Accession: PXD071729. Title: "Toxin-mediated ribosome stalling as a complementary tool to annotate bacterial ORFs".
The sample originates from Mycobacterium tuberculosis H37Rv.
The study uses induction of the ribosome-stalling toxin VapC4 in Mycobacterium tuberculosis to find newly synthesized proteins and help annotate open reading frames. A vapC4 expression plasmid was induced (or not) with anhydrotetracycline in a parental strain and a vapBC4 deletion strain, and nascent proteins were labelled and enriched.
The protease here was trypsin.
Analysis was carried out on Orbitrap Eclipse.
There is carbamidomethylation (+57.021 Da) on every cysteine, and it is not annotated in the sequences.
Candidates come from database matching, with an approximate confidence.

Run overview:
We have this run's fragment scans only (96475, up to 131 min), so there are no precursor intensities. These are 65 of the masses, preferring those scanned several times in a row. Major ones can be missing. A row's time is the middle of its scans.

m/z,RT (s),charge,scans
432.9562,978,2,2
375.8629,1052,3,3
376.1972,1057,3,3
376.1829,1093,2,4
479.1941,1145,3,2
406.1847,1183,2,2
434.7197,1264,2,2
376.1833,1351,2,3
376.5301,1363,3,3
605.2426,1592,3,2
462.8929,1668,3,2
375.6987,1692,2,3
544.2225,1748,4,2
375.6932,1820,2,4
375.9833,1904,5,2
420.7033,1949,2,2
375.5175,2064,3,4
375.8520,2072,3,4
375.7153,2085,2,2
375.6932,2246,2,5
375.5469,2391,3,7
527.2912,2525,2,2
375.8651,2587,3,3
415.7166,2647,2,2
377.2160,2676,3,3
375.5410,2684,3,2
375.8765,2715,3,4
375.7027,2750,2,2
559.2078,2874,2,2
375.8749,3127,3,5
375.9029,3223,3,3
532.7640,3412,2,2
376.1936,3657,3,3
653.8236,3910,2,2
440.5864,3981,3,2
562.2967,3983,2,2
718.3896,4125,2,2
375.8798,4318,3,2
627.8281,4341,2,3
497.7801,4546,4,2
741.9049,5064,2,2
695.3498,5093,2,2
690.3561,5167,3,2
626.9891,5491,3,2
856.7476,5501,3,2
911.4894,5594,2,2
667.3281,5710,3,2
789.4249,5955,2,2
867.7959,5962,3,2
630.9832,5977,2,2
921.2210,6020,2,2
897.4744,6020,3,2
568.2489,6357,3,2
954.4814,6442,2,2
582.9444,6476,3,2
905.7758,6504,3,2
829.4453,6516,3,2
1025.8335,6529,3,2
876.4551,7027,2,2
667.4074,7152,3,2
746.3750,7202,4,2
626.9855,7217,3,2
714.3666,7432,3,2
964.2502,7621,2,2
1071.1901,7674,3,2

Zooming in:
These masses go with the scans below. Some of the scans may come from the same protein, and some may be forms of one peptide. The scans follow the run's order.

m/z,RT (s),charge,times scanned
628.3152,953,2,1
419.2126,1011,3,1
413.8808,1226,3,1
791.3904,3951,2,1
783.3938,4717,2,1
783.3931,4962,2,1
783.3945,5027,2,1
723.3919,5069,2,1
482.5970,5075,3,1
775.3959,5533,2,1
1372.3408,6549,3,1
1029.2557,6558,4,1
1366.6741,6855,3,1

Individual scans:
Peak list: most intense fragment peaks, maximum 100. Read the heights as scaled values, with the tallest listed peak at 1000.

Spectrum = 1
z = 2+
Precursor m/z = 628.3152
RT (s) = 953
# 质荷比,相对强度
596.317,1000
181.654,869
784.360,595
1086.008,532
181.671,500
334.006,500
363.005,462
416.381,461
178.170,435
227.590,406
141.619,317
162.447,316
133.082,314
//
Assigned peaks: 784.360 = y8, 596.317 = parent-CH4SO++
Interpretation: KPVM(+15.99)GETGGAHR
Chance of being right: 60%
Also possible: none
Protein: Cell division protein FtsZ (ftsZ, P9WN95), if the peptide is right

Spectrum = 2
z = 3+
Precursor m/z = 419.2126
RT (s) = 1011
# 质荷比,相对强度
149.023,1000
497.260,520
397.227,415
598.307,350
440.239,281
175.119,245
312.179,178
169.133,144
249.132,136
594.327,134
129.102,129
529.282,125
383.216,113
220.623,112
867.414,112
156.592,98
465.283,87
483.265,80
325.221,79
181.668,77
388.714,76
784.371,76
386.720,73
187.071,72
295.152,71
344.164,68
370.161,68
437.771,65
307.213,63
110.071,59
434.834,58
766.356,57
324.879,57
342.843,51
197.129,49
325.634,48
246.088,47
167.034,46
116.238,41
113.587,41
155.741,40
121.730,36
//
Assigned peaks: 175.119 = y1 +R, 312.179 = y2 +H, 156.592 = y2++, 383.216 = y3 +A, 440.239 = y4 +G, 220.623 = y4++, 497.260 = y5 +G, 249.132 = y5++, 598.307 = y6 +T, 784.371 = y8 +GE, 344.164 = y10+++ +VM(+15.99), 325.221 = b3 +KPV, 529.282 = b5 +M(+15.99)G, 295.152 = y2-NH3, 766.356 = y8-H2O, 867.414 = y9-CH4SO, 307.213 = b3-H2O, 465.283 = b5-CH4SO, 594.327 = b6-CH4SO, 169.133 = int. PV-CO, 187.071 = int. GE, 197.129 = int. PV, 110.071 = imm. H
Interpretation: KPVM(+15.99)GETGGAHR
Chance of being right: 99%
Also possible: none
Protein: Cell division protein FtsZ (ftsZ, P9WN95)

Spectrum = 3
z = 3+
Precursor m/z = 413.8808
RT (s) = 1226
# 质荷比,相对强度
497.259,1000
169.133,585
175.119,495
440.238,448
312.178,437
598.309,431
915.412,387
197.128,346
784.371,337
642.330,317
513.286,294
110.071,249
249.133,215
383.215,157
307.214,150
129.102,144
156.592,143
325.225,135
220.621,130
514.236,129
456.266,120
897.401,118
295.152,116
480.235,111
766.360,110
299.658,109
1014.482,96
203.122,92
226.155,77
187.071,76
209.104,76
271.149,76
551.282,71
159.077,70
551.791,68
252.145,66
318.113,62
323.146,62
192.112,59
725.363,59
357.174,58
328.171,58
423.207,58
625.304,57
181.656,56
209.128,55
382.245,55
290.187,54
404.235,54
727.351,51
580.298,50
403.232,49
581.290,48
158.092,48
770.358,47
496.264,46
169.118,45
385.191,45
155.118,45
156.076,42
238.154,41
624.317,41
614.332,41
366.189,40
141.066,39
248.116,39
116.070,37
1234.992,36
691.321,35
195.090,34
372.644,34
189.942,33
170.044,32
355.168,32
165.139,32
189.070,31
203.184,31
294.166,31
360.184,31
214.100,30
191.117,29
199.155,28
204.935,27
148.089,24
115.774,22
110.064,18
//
Compared with scan 2, the neutral mass is about 16.00 Da lighter. Recurring here: that scan's y2++, y3, y4, y4++, y5, y5++, y6 and y8. Shifted by that mass: scan 2's b5 to 513.286.
Assigned peaks: 175.119 = y1 +R, 312.178 = y2 +H, 156.592 = y2++, 383.215 = y3 +A, 192.112 = y3++, 440.238 = y4 +G, 220.621 = y4++, 497.259 = y5 +G, 249.133 = y5++, 598.309 = y6 +T, 299.658 = y6++, 727.351 = y7 +E, 784.371 = y8 +G, 915.412 = y9 +M, 1014.482 = y10 +V, 226.155 = b2 +KP, 325.225 = b3 +V, 456.266 = b4 +M, 513.286 = b5 +G, 642.330 = b6 +E, 158.092 = y1-NH3, 294.166 = y2-H2O, 295.152 = y2-NH3, 366.189 = y3-NH3, 423.207 = y4-NH3, 480.235 = y5-NH3, 580.298 = y6-H2O, 766.360 = y8-H2O, 897.401 = y9-H2O, 209.128 = b2-NH3, 307.214 = b3-H2O, 496.264 = b5-NH3, 624.317 = b6-H2O, 625.304 = b6-NH3, 725.363 = b7-H2O, 614.332 = a6, 141.066 = int. TG-H2O, 159.077 = int. TG, 169.133 = int. PV-CO, 187.071 = int. GE, 189.070 = int. MG, 197.128 = int. PV, 209.104 = int. AH, 318.113 = int. MGE, 323.146 = int. GGAH, 328.171 = int. PVM, 385.191 = int. PVMG, 514.236 = int. PVMGE, 110.071 = imm. H
Interpretation: KPVMGETGGAHR
Chance of being right: 99%
Also possible: none
Protein: Cell division protein FtsZ (ftsZ, P9WN95)

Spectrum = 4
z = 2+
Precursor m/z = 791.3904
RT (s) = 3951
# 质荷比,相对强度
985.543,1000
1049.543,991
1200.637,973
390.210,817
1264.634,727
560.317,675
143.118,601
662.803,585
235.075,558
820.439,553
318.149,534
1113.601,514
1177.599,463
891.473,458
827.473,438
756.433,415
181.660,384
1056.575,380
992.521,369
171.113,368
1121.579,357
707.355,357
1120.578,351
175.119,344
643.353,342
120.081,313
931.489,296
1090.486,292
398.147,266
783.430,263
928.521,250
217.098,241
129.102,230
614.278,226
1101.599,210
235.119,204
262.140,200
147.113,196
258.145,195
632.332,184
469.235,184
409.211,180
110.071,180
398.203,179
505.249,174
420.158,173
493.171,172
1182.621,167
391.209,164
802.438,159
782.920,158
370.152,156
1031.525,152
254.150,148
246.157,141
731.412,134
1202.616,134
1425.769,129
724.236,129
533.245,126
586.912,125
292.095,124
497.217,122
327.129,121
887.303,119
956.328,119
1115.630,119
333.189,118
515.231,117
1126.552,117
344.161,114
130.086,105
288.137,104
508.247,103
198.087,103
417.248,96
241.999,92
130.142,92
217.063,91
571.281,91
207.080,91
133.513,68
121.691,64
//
Assigned peaks: 175.119 = y1 +R, 246.157 = y2 +A, 333.189 = y3 +S, 390.210 = y4 +G, 560.317 = y6 +GI, 707.355 = y7 +M(+15.99), 820.439 = y8 +L, 891.473 = y9 +A, 992.521 = y10 +T, 1049.543 = y11 +G, 1120.578 = y12 +A, 1177.599 = y13 +G, 1264.634 = y14 +S, 171.113 = b2 +GI, 318.149 = b3 +M(+15.99), 533.245 = b6 +SGA, 643.353 = y7-CH4SO, 756.433 = y8-CH4SO, 827.473 = y9-CH4SO, 928.521 = y10-CH4SO, 985.543 = y11-CH4SO, 1031.525 = y11-H2O, 1056.575 = y12-CH4SO, 1113.601 = y13-CH4SO, 1200.637 = y14-CH4SO, 254.150 = b3-CH4SO, 398.203 = b5-CH4SO, 515.231 = b6-H2O, 143.118 = a2, 258.145 = int. IGS, 292.095 = int. M(+15.99)SG, 1121.579 = y12 iso1
Interpretation: GIM(+15.99)SGAGTALM(+15.99)GIGSAR
Chance of being right: 99%
Also possible: none
Protein: Cell division protein FtsZ (ftsZ, P9WN95)

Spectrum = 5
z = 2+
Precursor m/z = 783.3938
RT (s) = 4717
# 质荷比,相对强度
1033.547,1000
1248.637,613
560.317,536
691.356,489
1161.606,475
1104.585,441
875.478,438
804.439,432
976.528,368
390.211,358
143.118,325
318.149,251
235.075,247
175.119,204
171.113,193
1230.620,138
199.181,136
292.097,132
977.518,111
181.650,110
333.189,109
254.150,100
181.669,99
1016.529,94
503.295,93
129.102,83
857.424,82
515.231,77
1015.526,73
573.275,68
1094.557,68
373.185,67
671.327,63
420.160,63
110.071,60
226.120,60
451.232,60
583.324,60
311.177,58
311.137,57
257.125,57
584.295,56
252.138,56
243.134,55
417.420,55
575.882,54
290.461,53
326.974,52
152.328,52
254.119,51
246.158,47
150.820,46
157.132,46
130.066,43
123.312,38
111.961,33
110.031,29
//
Relative to scan 4, the neutral mass is about 15.99 Da lighter. Shared peaks include scan 4's b2, b3, y1, y2, y3, y4 and y6. Shifted by that mass: that scan's y7 to 691.356, y8 to 804.439, y9 to 875.478, y10 to 976.528, y11 to 1033.547.
Assigned peaks: 175.119 = y1 +R, 246.158 = y2 +A, 333.189 = y3 +S, 390.211 = y4 +G, 503.295 = y5 +I, 560.317 = y6 +G, 691.356 = y7 +M, 804.439 = y8 +L, 875.478 = y9 +A, 976.528 = y10 +T, 1033.547 = y11 +G, 1104.585 = y12 +A, 1161.606 = y13 +G, 1248.637 = y14 +S, 171.113 = b2 +GI, 318.149 = b3 +M(+15.99), 373.185 = y4-NH3, 1016.529 = y11-NH3, 1230.620 = y14-H2O, 254.150 = b3-CH4SO, 515.231 = b6-H2O, 857.424 = b10-H2O, 143.118 = a2, 235.075 = int. M(+15.99)S, 292.097 = int. M(+15.99)SG
Interpretation: GIM(+15.99)SGAGTALMGIGSAR
Chance of being right: 99%
Also possible: none
Protein: Cell division protein FtsZ (ftsZ, P9WN95)

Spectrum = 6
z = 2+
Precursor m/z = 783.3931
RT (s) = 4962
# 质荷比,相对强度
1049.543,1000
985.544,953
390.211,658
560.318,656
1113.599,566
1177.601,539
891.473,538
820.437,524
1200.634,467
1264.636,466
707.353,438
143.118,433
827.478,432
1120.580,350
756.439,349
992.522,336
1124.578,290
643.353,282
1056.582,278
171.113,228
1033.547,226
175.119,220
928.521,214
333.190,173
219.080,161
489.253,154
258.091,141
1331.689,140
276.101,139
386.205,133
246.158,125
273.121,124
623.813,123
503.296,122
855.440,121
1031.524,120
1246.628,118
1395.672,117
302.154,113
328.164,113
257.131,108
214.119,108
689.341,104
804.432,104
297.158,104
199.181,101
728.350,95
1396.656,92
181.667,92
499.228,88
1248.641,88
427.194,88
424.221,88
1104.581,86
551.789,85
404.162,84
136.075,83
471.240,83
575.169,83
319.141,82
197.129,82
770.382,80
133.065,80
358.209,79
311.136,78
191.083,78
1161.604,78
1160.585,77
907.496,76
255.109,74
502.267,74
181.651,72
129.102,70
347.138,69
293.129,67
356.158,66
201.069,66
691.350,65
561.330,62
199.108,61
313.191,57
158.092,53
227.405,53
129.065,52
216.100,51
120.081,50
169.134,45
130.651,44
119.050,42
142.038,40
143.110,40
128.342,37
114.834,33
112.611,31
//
Same precursor as scan 5, but 4 min later. A modification may sit on another residue here, which would move the fragments between the two sites. Recurring here: that scan's b2, y1, y2, y3, y4, y5 and y6.
Assigned peaks: 175.119 = y1 +R, 246.158 = y2 +A, 333.190 = y3 +S, 390.211 = y4 +G, 503.296 = y5 +I, 560.318 = y6 +G, 707.353 = y7 +M(+15.99), 820.437 = y8 +L, 891.473 = y9 +A, 992.522 = y10 +T, 1049.543 = y11 +G, 1120.580 = y12 +A, 1177.601 = y13 +G, 1264.636 = y14 +S, 1395.672 = y15 +M, 171.113 = b2 +GI, 302.154 = b3 +M, 158.092 = y1-NH3, 643.353 = y7-CH4SO, 689.341 = y7-H2O, 756.439 = y8-CH4SO, 827.478 = y9-CH4SO, 928.521 = y10-CH4SO, 985.544 = y11-CH4SO, 1031.524 = y11-H2O, 1056.582 = y12-CH4SO, 551.789 = y12-H2O++, 1113.599 = y13-CH4SO, 1160.585 = y13-NH3, 1200.634 = y14-CH4SO, 1246.628 = y14-H2O, 623.813 = y14-H2O++, 728.350 = b9-H2O, 143.118 = a2, 129.065 = int. GA, 201.069 = int. MS-H2O, 216.100 = int. SGA, 219.080 = int. MS, 258.091 = int. MSG-H2O, 273.121 = int. SGAG, 276.101 = int. MSG, 347.138 = int. MSGA
Interpretation: GIMSGAGTALM(+15.99)GIGSAR
Chance of being right: 99%
Also possible: none
Protein: Cell division protein FtsZ (ftsZ, P9WN95)

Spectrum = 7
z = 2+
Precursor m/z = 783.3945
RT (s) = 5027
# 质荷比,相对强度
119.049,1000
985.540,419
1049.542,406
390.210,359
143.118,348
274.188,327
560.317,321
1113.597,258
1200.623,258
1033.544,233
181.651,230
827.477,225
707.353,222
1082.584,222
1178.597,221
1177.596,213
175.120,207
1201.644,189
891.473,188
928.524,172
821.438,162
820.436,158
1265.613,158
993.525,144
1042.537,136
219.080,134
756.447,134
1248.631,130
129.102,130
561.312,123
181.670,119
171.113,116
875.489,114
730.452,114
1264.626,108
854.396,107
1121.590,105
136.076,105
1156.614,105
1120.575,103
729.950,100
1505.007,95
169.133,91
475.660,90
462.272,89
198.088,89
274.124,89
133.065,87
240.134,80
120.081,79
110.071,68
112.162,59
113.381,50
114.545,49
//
Same precursor as scan 5, but 5 min later. A modification may sit on another residue here, which would move the fragments between the two sites. Shared peaks include scan 5's b2, y1, y4 and y6.
Assigned peaks: 175.120 = y1 +R, 390.210 = y4 +GSA, 560.317 = y6 +GI, 707.353 = y7 +M(+15.99), 820.436 = y8 +L, 891.473 = y9 +A, 1049.542 = y11 +GT, 1120.575 = y12 +A, 1177.596 = y13 +G, 1264.626 = y14 +S, 171.113 = b2 +GI, 827.477 = y9-CH4SO, 928.524 = y10-CH4SO, 985.540 = y11-CH4SO, 1113.597 = y13-CH4SO, 143.118 = a2, 821.438 = y8 iso1, 1178.597 = y13 iso1
Interpretation: GIMSGAGTALM(+15.99)GIGSAR
Chance of being right: 99%
Also possible: none
Protein: Cell division protein FtsZ (ftsZ, P9WN95)

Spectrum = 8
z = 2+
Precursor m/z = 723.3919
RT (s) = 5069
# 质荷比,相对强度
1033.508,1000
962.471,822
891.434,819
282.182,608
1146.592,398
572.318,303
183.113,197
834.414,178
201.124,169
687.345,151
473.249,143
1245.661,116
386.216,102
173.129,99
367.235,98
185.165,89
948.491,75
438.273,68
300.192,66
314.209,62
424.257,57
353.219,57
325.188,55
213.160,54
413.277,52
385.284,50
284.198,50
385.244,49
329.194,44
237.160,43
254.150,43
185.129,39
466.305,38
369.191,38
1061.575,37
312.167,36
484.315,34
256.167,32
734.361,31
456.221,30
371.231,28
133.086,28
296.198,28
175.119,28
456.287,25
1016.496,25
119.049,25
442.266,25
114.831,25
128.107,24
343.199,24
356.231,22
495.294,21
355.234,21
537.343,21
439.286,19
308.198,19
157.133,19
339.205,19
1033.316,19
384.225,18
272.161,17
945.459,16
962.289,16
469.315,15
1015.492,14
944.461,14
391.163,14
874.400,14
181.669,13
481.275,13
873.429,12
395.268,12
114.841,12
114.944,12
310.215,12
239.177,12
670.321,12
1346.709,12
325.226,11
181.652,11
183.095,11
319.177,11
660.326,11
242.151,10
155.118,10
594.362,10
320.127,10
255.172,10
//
Assigned peaks: 175.119 = y1 +R, 329.194 = y3 +PG, 386.216 = y4 +G, 473.249 = y5 +S, 572.318 = y6 +V, 687.345 = y7 +D, 834.414 = y8 +F, 891.434 = y9 +G, 962.471 = y10 +A, 1033.508 = y11 +A, 1146.592 = y12 +I, 1245.661 = y13 +V, 1346.709 = y14 +T, 201.124 = b2 +VT, 300.192 = b3 +V, 413.277 = b4 +I, 484.315 = b5 +A, 312.167 = y3-NH3, 369.191 = y4-NH3, 456.221 = y5-NH3, 670.321 = y7-NH3, 873.429 = y9-H2O, 874.400 = y9-NH3, 944.461 = y10-H2O, 1015.492 = y11-H2O, 183.113 = b2-H2O, 282.182 = b3-H2O, 395.268 = b4-H2O, 466.305 = b5-H2O, 537.343 = b6-H2O, 594.362 = b7-H2O, 173.129 = a2, 385.284 = a4, 157.133 = int. IA-CO, 185.129 = int. IA, 185.165 = int. VI-CO, 213.160 = int. VI, 256.167 = int. IAA, 284.198 = int. VIA, 296.198 = int. TVI-H2O, 314.209 = int. TVI, 320.127 = int. GFD, 355.234 = int. VIAA, 385.244 = int. TVIA, 391.163 = int. AGFD, 945.459 = y10-H2O iso1
Interpretation: VTVIAAGFDVSGPGR
Chance of being right: 99%
Also possible: none
Protein: Cell division protein FtsZ (ftsZ, P9WN95)
Another precursor seems to contribute: GGVGLIITGGYAPNR (2+, m/z 722.90): 384.225 = b5, 734.361 = y7, 948.491 = y9, 1061.575 = y10

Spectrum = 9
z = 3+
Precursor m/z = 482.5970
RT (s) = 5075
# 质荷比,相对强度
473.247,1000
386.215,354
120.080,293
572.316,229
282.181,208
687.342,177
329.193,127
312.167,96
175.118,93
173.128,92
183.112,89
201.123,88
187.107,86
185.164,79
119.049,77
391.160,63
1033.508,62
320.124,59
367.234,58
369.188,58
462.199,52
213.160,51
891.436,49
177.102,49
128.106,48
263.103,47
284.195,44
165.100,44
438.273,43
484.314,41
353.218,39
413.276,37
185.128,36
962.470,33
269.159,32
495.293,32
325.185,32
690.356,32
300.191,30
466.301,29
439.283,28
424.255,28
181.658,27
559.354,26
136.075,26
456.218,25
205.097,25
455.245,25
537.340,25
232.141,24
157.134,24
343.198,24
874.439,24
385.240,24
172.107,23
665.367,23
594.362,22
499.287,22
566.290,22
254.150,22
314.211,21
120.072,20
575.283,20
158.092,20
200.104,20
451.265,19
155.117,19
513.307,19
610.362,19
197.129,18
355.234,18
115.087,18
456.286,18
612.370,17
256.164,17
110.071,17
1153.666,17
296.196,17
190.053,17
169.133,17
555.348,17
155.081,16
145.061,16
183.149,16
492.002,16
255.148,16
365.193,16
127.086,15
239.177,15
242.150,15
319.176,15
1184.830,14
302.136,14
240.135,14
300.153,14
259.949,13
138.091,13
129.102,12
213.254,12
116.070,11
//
Same neutral mass as scan 8, in a different charge state and at about the same time. The peaks in common include that scan's y3, y4, y5, y6, y7, y9, y10 and y11.
Assigned peaks: 175.118 = y1 +R, 232.141 = y2 +G, 329.193 = y3 +P, 165.100 = y3++, 386.215 = y4 +G, 473.247 = y5 +S, 572.316 = y6 +V, 687.342 = y7 +D, 891.436 = y9 +GF, 962.470 = y10 +A, 1033.508 = y11 +A, 201.123 = b2 +VT, 300.191 = b3 +V, 413.276 = b4 +I, 484.314 = b5 +A, 555.348 = b6 +A, 612.370 = b7 +G, 158.092 = y1-NH3, 312.167 = y3-NH3, 369.188 = y4-NH3, 456.218 = y5-NH3, 183.112 = b2-H2O, 282.181 = b3-H2O, 466.301 = b5-H2O, 537.340 = b6-H2O, 594.362 = b7-H2O, 173.128 = a2, 127.086 = int. GP-CO, 145.061 = int. SG, 155.081 = int. GP, 157.134 = int. IA-CO, 177.102 = int. GF-CO, 185.128 = int. IA, 185.164 = int. VI-CO, 187.107 = int. VS, 200.104 = int. AAG, 205.097 = int. GF, 213.160 = int. VI, 256.164 = int. IAA, 263.103 = int. FD, 284.195 = int. VIA, 302.136 = int. DVS, 320.124 = int. GFD, 355.234 = int. VIAA, 391.160 = int. AGFD, 120.080 = imm. F
Interpretation: VTVIAAGFDVSGPGR
Chance of being right: 99%
Also possible: none
Protein: Cell division protein FtsZ (ftsZ, P9WN95)

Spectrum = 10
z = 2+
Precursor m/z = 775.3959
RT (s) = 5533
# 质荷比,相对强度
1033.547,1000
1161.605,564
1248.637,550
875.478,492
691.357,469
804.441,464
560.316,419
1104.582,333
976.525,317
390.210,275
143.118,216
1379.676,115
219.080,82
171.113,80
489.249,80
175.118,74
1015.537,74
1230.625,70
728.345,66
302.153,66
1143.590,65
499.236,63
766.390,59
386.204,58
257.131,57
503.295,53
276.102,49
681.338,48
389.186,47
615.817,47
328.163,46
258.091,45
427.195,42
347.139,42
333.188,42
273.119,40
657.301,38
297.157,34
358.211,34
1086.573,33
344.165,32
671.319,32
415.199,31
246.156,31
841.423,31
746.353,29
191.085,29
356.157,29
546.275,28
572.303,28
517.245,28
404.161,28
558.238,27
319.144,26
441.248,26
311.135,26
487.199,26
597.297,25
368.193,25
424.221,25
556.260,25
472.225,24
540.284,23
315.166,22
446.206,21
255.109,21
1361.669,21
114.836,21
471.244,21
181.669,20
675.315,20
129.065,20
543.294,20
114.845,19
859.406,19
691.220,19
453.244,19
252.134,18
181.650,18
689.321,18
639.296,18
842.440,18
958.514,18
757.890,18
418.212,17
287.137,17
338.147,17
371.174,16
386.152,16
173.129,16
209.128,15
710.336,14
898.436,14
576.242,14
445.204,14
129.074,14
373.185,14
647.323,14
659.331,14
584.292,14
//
Compared with scan 6, this peptide measures about 15.99 Da lighter. The peaks in common include scan 6's b2, b3, y1, y2, y3, y4, y5 and y6. Moved by the same mass: that scan's y7 to 691.357, y8 to 804.441, y9 to 875.478, y10 to 976.525, y11 to 1033.547.
Assigned peaks: 175.118 = y1 +R, 246.156 = y2 +A, 333.188 = y3 +S, 390.210 = y4 +G, 503.295 = y5 +I, 560.316 = y6 +G, 691.357 = y7 +M, 804.441 = y8 +L, 875.478 = y9 +A, 976.525 = y10 +T, 1033.547 = y11 +G, 1104.582 = y12 +A, 1161.605 = y13 +G, 1248.637 = y14 +S, 1379.676 = y15 +M, 171.113 = b2 +GI, 302.153 = b3 +M, 389.186 = b4 +S, 446.206 = b5 +G, 517.245 = b6 +A, 675.315 = b8 +GT, 746.353 = b9 +A, 373.185 = y4-NH3, 543.294 = y6-NH3, 958.514 = y10-H2O, 1015.537 = y11-H2O, 1086.573 = y12-H2O, 1143.590 = y13-H2O, 572.303 = y13-H2O++, 1230.625 = y14-H2O, 615.817 = y14-H2O++, 1361.669 = y15-H2O, 681.338 = y15-H2O++, 371.174 = b4-H2O, 499.236 = b6-H2O, 556.260 = b7-H2O, 657.301 = b8-H2O, 728.345 = b9-H2O, 841.423 = b10-H2O, 143.118 = a2, 418.212 = a5, 489.249 = a6, 647.323 = a8, 766.390 = parent-H2O++, 129.065 = int. GA, 191.085 = int. MS-CO, 219.080 = int. MS, 258.091 = int. MSG-H2O, 273.119 = int. SGAG, 276.102 = int. MSG, 287.137 = int. GAGT, 315.166 = int. GIGS, 347.139 = int. MSGA
Interpretation: GIMSGAGTALMGIGSAR
Chance of being right: 99%
Also possible: none
Protein: Cell division protein FtsZ (ftsZ, P9WN95)

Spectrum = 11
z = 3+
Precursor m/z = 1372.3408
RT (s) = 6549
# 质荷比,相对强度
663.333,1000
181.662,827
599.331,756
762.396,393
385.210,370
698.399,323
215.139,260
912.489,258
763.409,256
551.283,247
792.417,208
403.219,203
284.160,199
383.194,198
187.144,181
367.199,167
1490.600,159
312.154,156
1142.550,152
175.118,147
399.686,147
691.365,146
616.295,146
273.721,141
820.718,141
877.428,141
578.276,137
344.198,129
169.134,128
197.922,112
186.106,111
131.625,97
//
Assigned peaks: 175.118 = y1 +R, 663.333 = y5, 762.396 = y6 +V, 877.428 = y7 +D, 215.139 = b2 +LT, 403.219 = b4 +ST, 792.417 = b7 +LFE, 599.331 = y5-CH4SO, 698.399 = y6-CH4SO, 912.489 = y8-CH4SO, 1142.550 = y10-CH4SO, 284.160 = b3-H2O, 385.210 = b4-H2O, 187.144 = a2, 312.154 = int. PVD, 383.194 = int. PVDA
Interpretation: LTSTLFEPVDAVSVPLHTNGATLSIGGDDDDVDVPPFM(+15.99)R via the M+1 peak
Chance of being right: 55%
Also possible: none
Protein: Cell division protein FtsZ (ftsZ, P9WN95), if the peptide is right

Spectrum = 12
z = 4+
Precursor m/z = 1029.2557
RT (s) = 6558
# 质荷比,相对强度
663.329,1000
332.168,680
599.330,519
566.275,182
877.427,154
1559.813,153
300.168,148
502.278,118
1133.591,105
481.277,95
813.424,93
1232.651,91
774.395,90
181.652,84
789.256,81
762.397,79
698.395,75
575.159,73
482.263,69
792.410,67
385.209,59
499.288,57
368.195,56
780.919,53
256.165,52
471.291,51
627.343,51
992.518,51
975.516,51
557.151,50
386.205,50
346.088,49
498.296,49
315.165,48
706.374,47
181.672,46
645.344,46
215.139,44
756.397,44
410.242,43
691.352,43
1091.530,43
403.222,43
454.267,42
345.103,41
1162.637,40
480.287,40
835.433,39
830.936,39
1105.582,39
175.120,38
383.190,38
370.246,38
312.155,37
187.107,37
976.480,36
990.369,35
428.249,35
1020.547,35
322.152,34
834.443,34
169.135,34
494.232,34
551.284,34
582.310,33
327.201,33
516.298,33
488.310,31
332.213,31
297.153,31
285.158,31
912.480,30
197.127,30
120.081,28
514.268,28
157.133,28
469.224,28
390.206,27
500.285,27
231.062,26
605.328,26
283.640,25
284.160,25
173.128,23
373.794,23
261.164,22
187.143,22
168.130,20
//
Assigned peaks: 175.120 = y1 +R, 322.152 = y2 +M(+15.99), 469.224 = y3 +F, 566.275 = y4 +P, 283.640 = y4++, 663.329 = y5 +P, 332.168 = y5++, 762.397 = y6 +V, 877.427 = y7 +D, 976.480 = y8 +V, 1091.530 = y9 +D, 215.139 = b2 +LT, 403.222 = b4 +ST, 516.298 = b5 +L, 792.410 = b7 +FE, 502.278 = y4-CH4SO, 599.330 = y5-CH4SO, 300.168 = y5-CH4SO++, 698.395 = y6-CH4SO, 813.424 = y7-CH4SO, 197.127 = b2-H2O, 284.160 = b3-H2O, 385.209 = b4-H2O, 498.296 = b5-H2O, 774.395 = b7-H2O, 187.143 = a2, 488.310 = a5, 187.107 = int. VS, 231.062 = int. DD, 312.155 = int. PVD, 315.165 = int. SIGG, 345.103 = int. GGDD, 346.088 = int. DDD, 383.190 = int. PVDA, 482.263 = int. PVDAV, 120.081 = imm. F
Interpretation: LTSTLFEPVDAVSVPLHTNGATLSIGGDDDDVDVPPFM(+15.99)R
Chance of being right: 90%
Also possible: none
Protein: Cell division protein FtsZ (ftsZ, P9WN95)
Another precursor seems to contribute: ALAAATPMVVWLQTASTQAK (2+, m/z 1029.56): 256.165 = b3, 327.201 = b4, 499.288 = b6, 605.328 = y6, 706.374 = y7, 1133.591 = y10

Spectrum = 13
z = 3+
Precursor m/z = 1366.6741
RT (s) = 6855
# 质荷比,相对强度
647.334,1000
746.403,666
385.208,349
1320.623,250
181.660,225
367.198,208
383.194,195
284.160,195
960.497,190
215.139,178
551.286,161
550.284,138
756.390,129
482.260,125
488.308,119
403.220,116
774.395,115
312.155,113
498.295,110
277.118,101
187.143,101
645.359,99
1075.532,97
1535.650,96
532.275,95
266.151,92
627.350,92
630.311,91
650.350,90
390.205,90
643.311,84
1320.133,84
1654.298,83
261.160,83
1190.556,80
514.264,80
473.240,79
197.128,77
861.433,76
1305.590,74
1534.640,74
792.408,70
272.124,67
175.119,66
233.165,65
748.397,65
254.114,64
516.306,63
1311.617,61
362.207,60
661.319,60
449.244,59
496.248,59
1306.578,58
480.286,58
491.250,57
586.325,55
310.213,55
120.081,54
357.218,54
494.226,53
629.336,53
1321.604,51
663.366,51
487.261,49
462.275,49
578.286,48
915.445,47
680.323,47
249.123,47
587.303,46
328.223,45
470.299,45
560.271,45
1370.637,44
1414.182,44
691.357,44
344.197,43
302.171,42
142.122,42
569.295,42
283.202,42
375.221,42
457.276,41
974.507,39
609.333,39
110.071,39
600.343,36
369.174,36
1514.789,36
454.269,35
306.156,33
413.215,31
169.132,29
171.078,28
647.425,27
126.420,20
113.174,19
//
Compared with scan 12, this peptide measures about 15.99 Da lighter. Shared peaks include that scan's b2, b4, b5, b7 and y1. Moved by the same mass: scan 12's y2 to 306.156, y4 to 550.284, y5 to 647.334, y6 to 746.403, y7 to 861.433.
Assigned peaks: 175.119 = y1 +R, 306.156 = y2 +M, 550.284 = y4 +PF, 647.334 = y5 +P, 746.403 = y6 +V, 861.433 = y7 +D, 960.497 = y8 +V, 1075.532 = y9 +D, 1190.556 = y10 +D, 1305.590 = y11 +D, 1534.640 = y14 +GGD, 1320.133 = y25++, 215.139 = b2 +LT, 302.171 = b3 +S, 403.220 = b4 +T, 516.306 = b5 +L, 663.366 = b6 +F, 792.408 = b7 +E, 532.275 = y4-H2O, 630.311 = y5-NH3, 1311.617 = y25-NH3++, 197.128 = b2-H2O, 284.160 = b3-H2O, 385.208 = b4-H2O, 498.295 = b5-H2O, 645.359 = b6-H2O, 774.395 = b7-H2O, 187.143 = a2, 375.221 = a4, 488.308 = a5, 233.165 = int. LF-CO, 249.123 = int. FE-CO, 261.160 = int. LF, 277.118 = int. FE, 310.213 = int. VPL, 312.155 = int. PVD, 344.197 = int. TLF-H2O, 362.207 = int. TLF, 383.194 = int. PVDA, 390.205 = int. LFE, 473.240 = int. FEPV, 482.260 = int. PVDAV, 491.250 = int. TLFE, 569.295 = int. PVDAVS, 110.071 = imm. H, 120.081 = imm. F, 1535.650 = y14 iso1
Interpretation: LTSTLFEPVDAVSVPLHTNGATLSIGGDDDDVDVPPFMR
Chance of being right: 90%
Also possible: none
Protein: Cell division protein FtsZ (ftsZ, P9WN95)

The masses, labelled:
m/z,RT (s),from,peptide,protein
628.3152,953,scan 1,KPVM(+15.99)GETGGAHR (uncertain),"ftsZ, if the peptide is right"
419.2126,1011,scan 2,KPVM(+15.99)GETGGAHR,ftsZ
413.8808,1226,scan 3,KPVMGETGGAHR,ftsZ
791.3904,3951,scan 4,GIM(+15.99)SGAGTALM(+15.99)GIGSAR,ftsZ
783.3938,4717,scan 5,GIM(+15.99)SGAGTALMGIGSAR,ftsZ
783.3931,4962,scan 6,GIMSGAGTALM(+15.99)GIGSAR,ftsZ
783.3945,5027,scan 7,GIMSGAGTALM(+15.99)GIGSAR,ftsZ
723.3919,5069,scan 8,VTVIAAGFDVSGPGR,ftsZ
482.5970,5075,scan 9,VTVIAAGFDVSGPGR,ftsZ
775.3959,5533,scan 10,GIMSGAGTALMGIGSAR,ftsZ
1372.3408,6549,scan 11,LTSTLFEPVDAVSVPLHTNGATLSIGGDDDDVDVPPFM(+15.99)R via the M+1 peak (uncertain),"ftsZ, if the peptide is right"
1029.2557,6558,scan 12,LTSTLFEPVDAVSVPLHTNGATLSIGGDDDDVDVPPFM(+15.99)R,ftsZ
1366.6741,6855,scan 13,LTSTLFEPVDAVSVPLHTNGATLSIGGDDDDVDVPPFMR,ftsZ

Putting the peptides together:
- Scans 2, 3, 4, 5, 6, 7, 8, 9, 10, 12 and 13: 4 peptides of Cell division protein FtsZ (ftsZ, P9WN95). These scans cover residues 213-229, 305-331 and 340-378 of its 379 residues. Scans 1 and 11 may belong here too.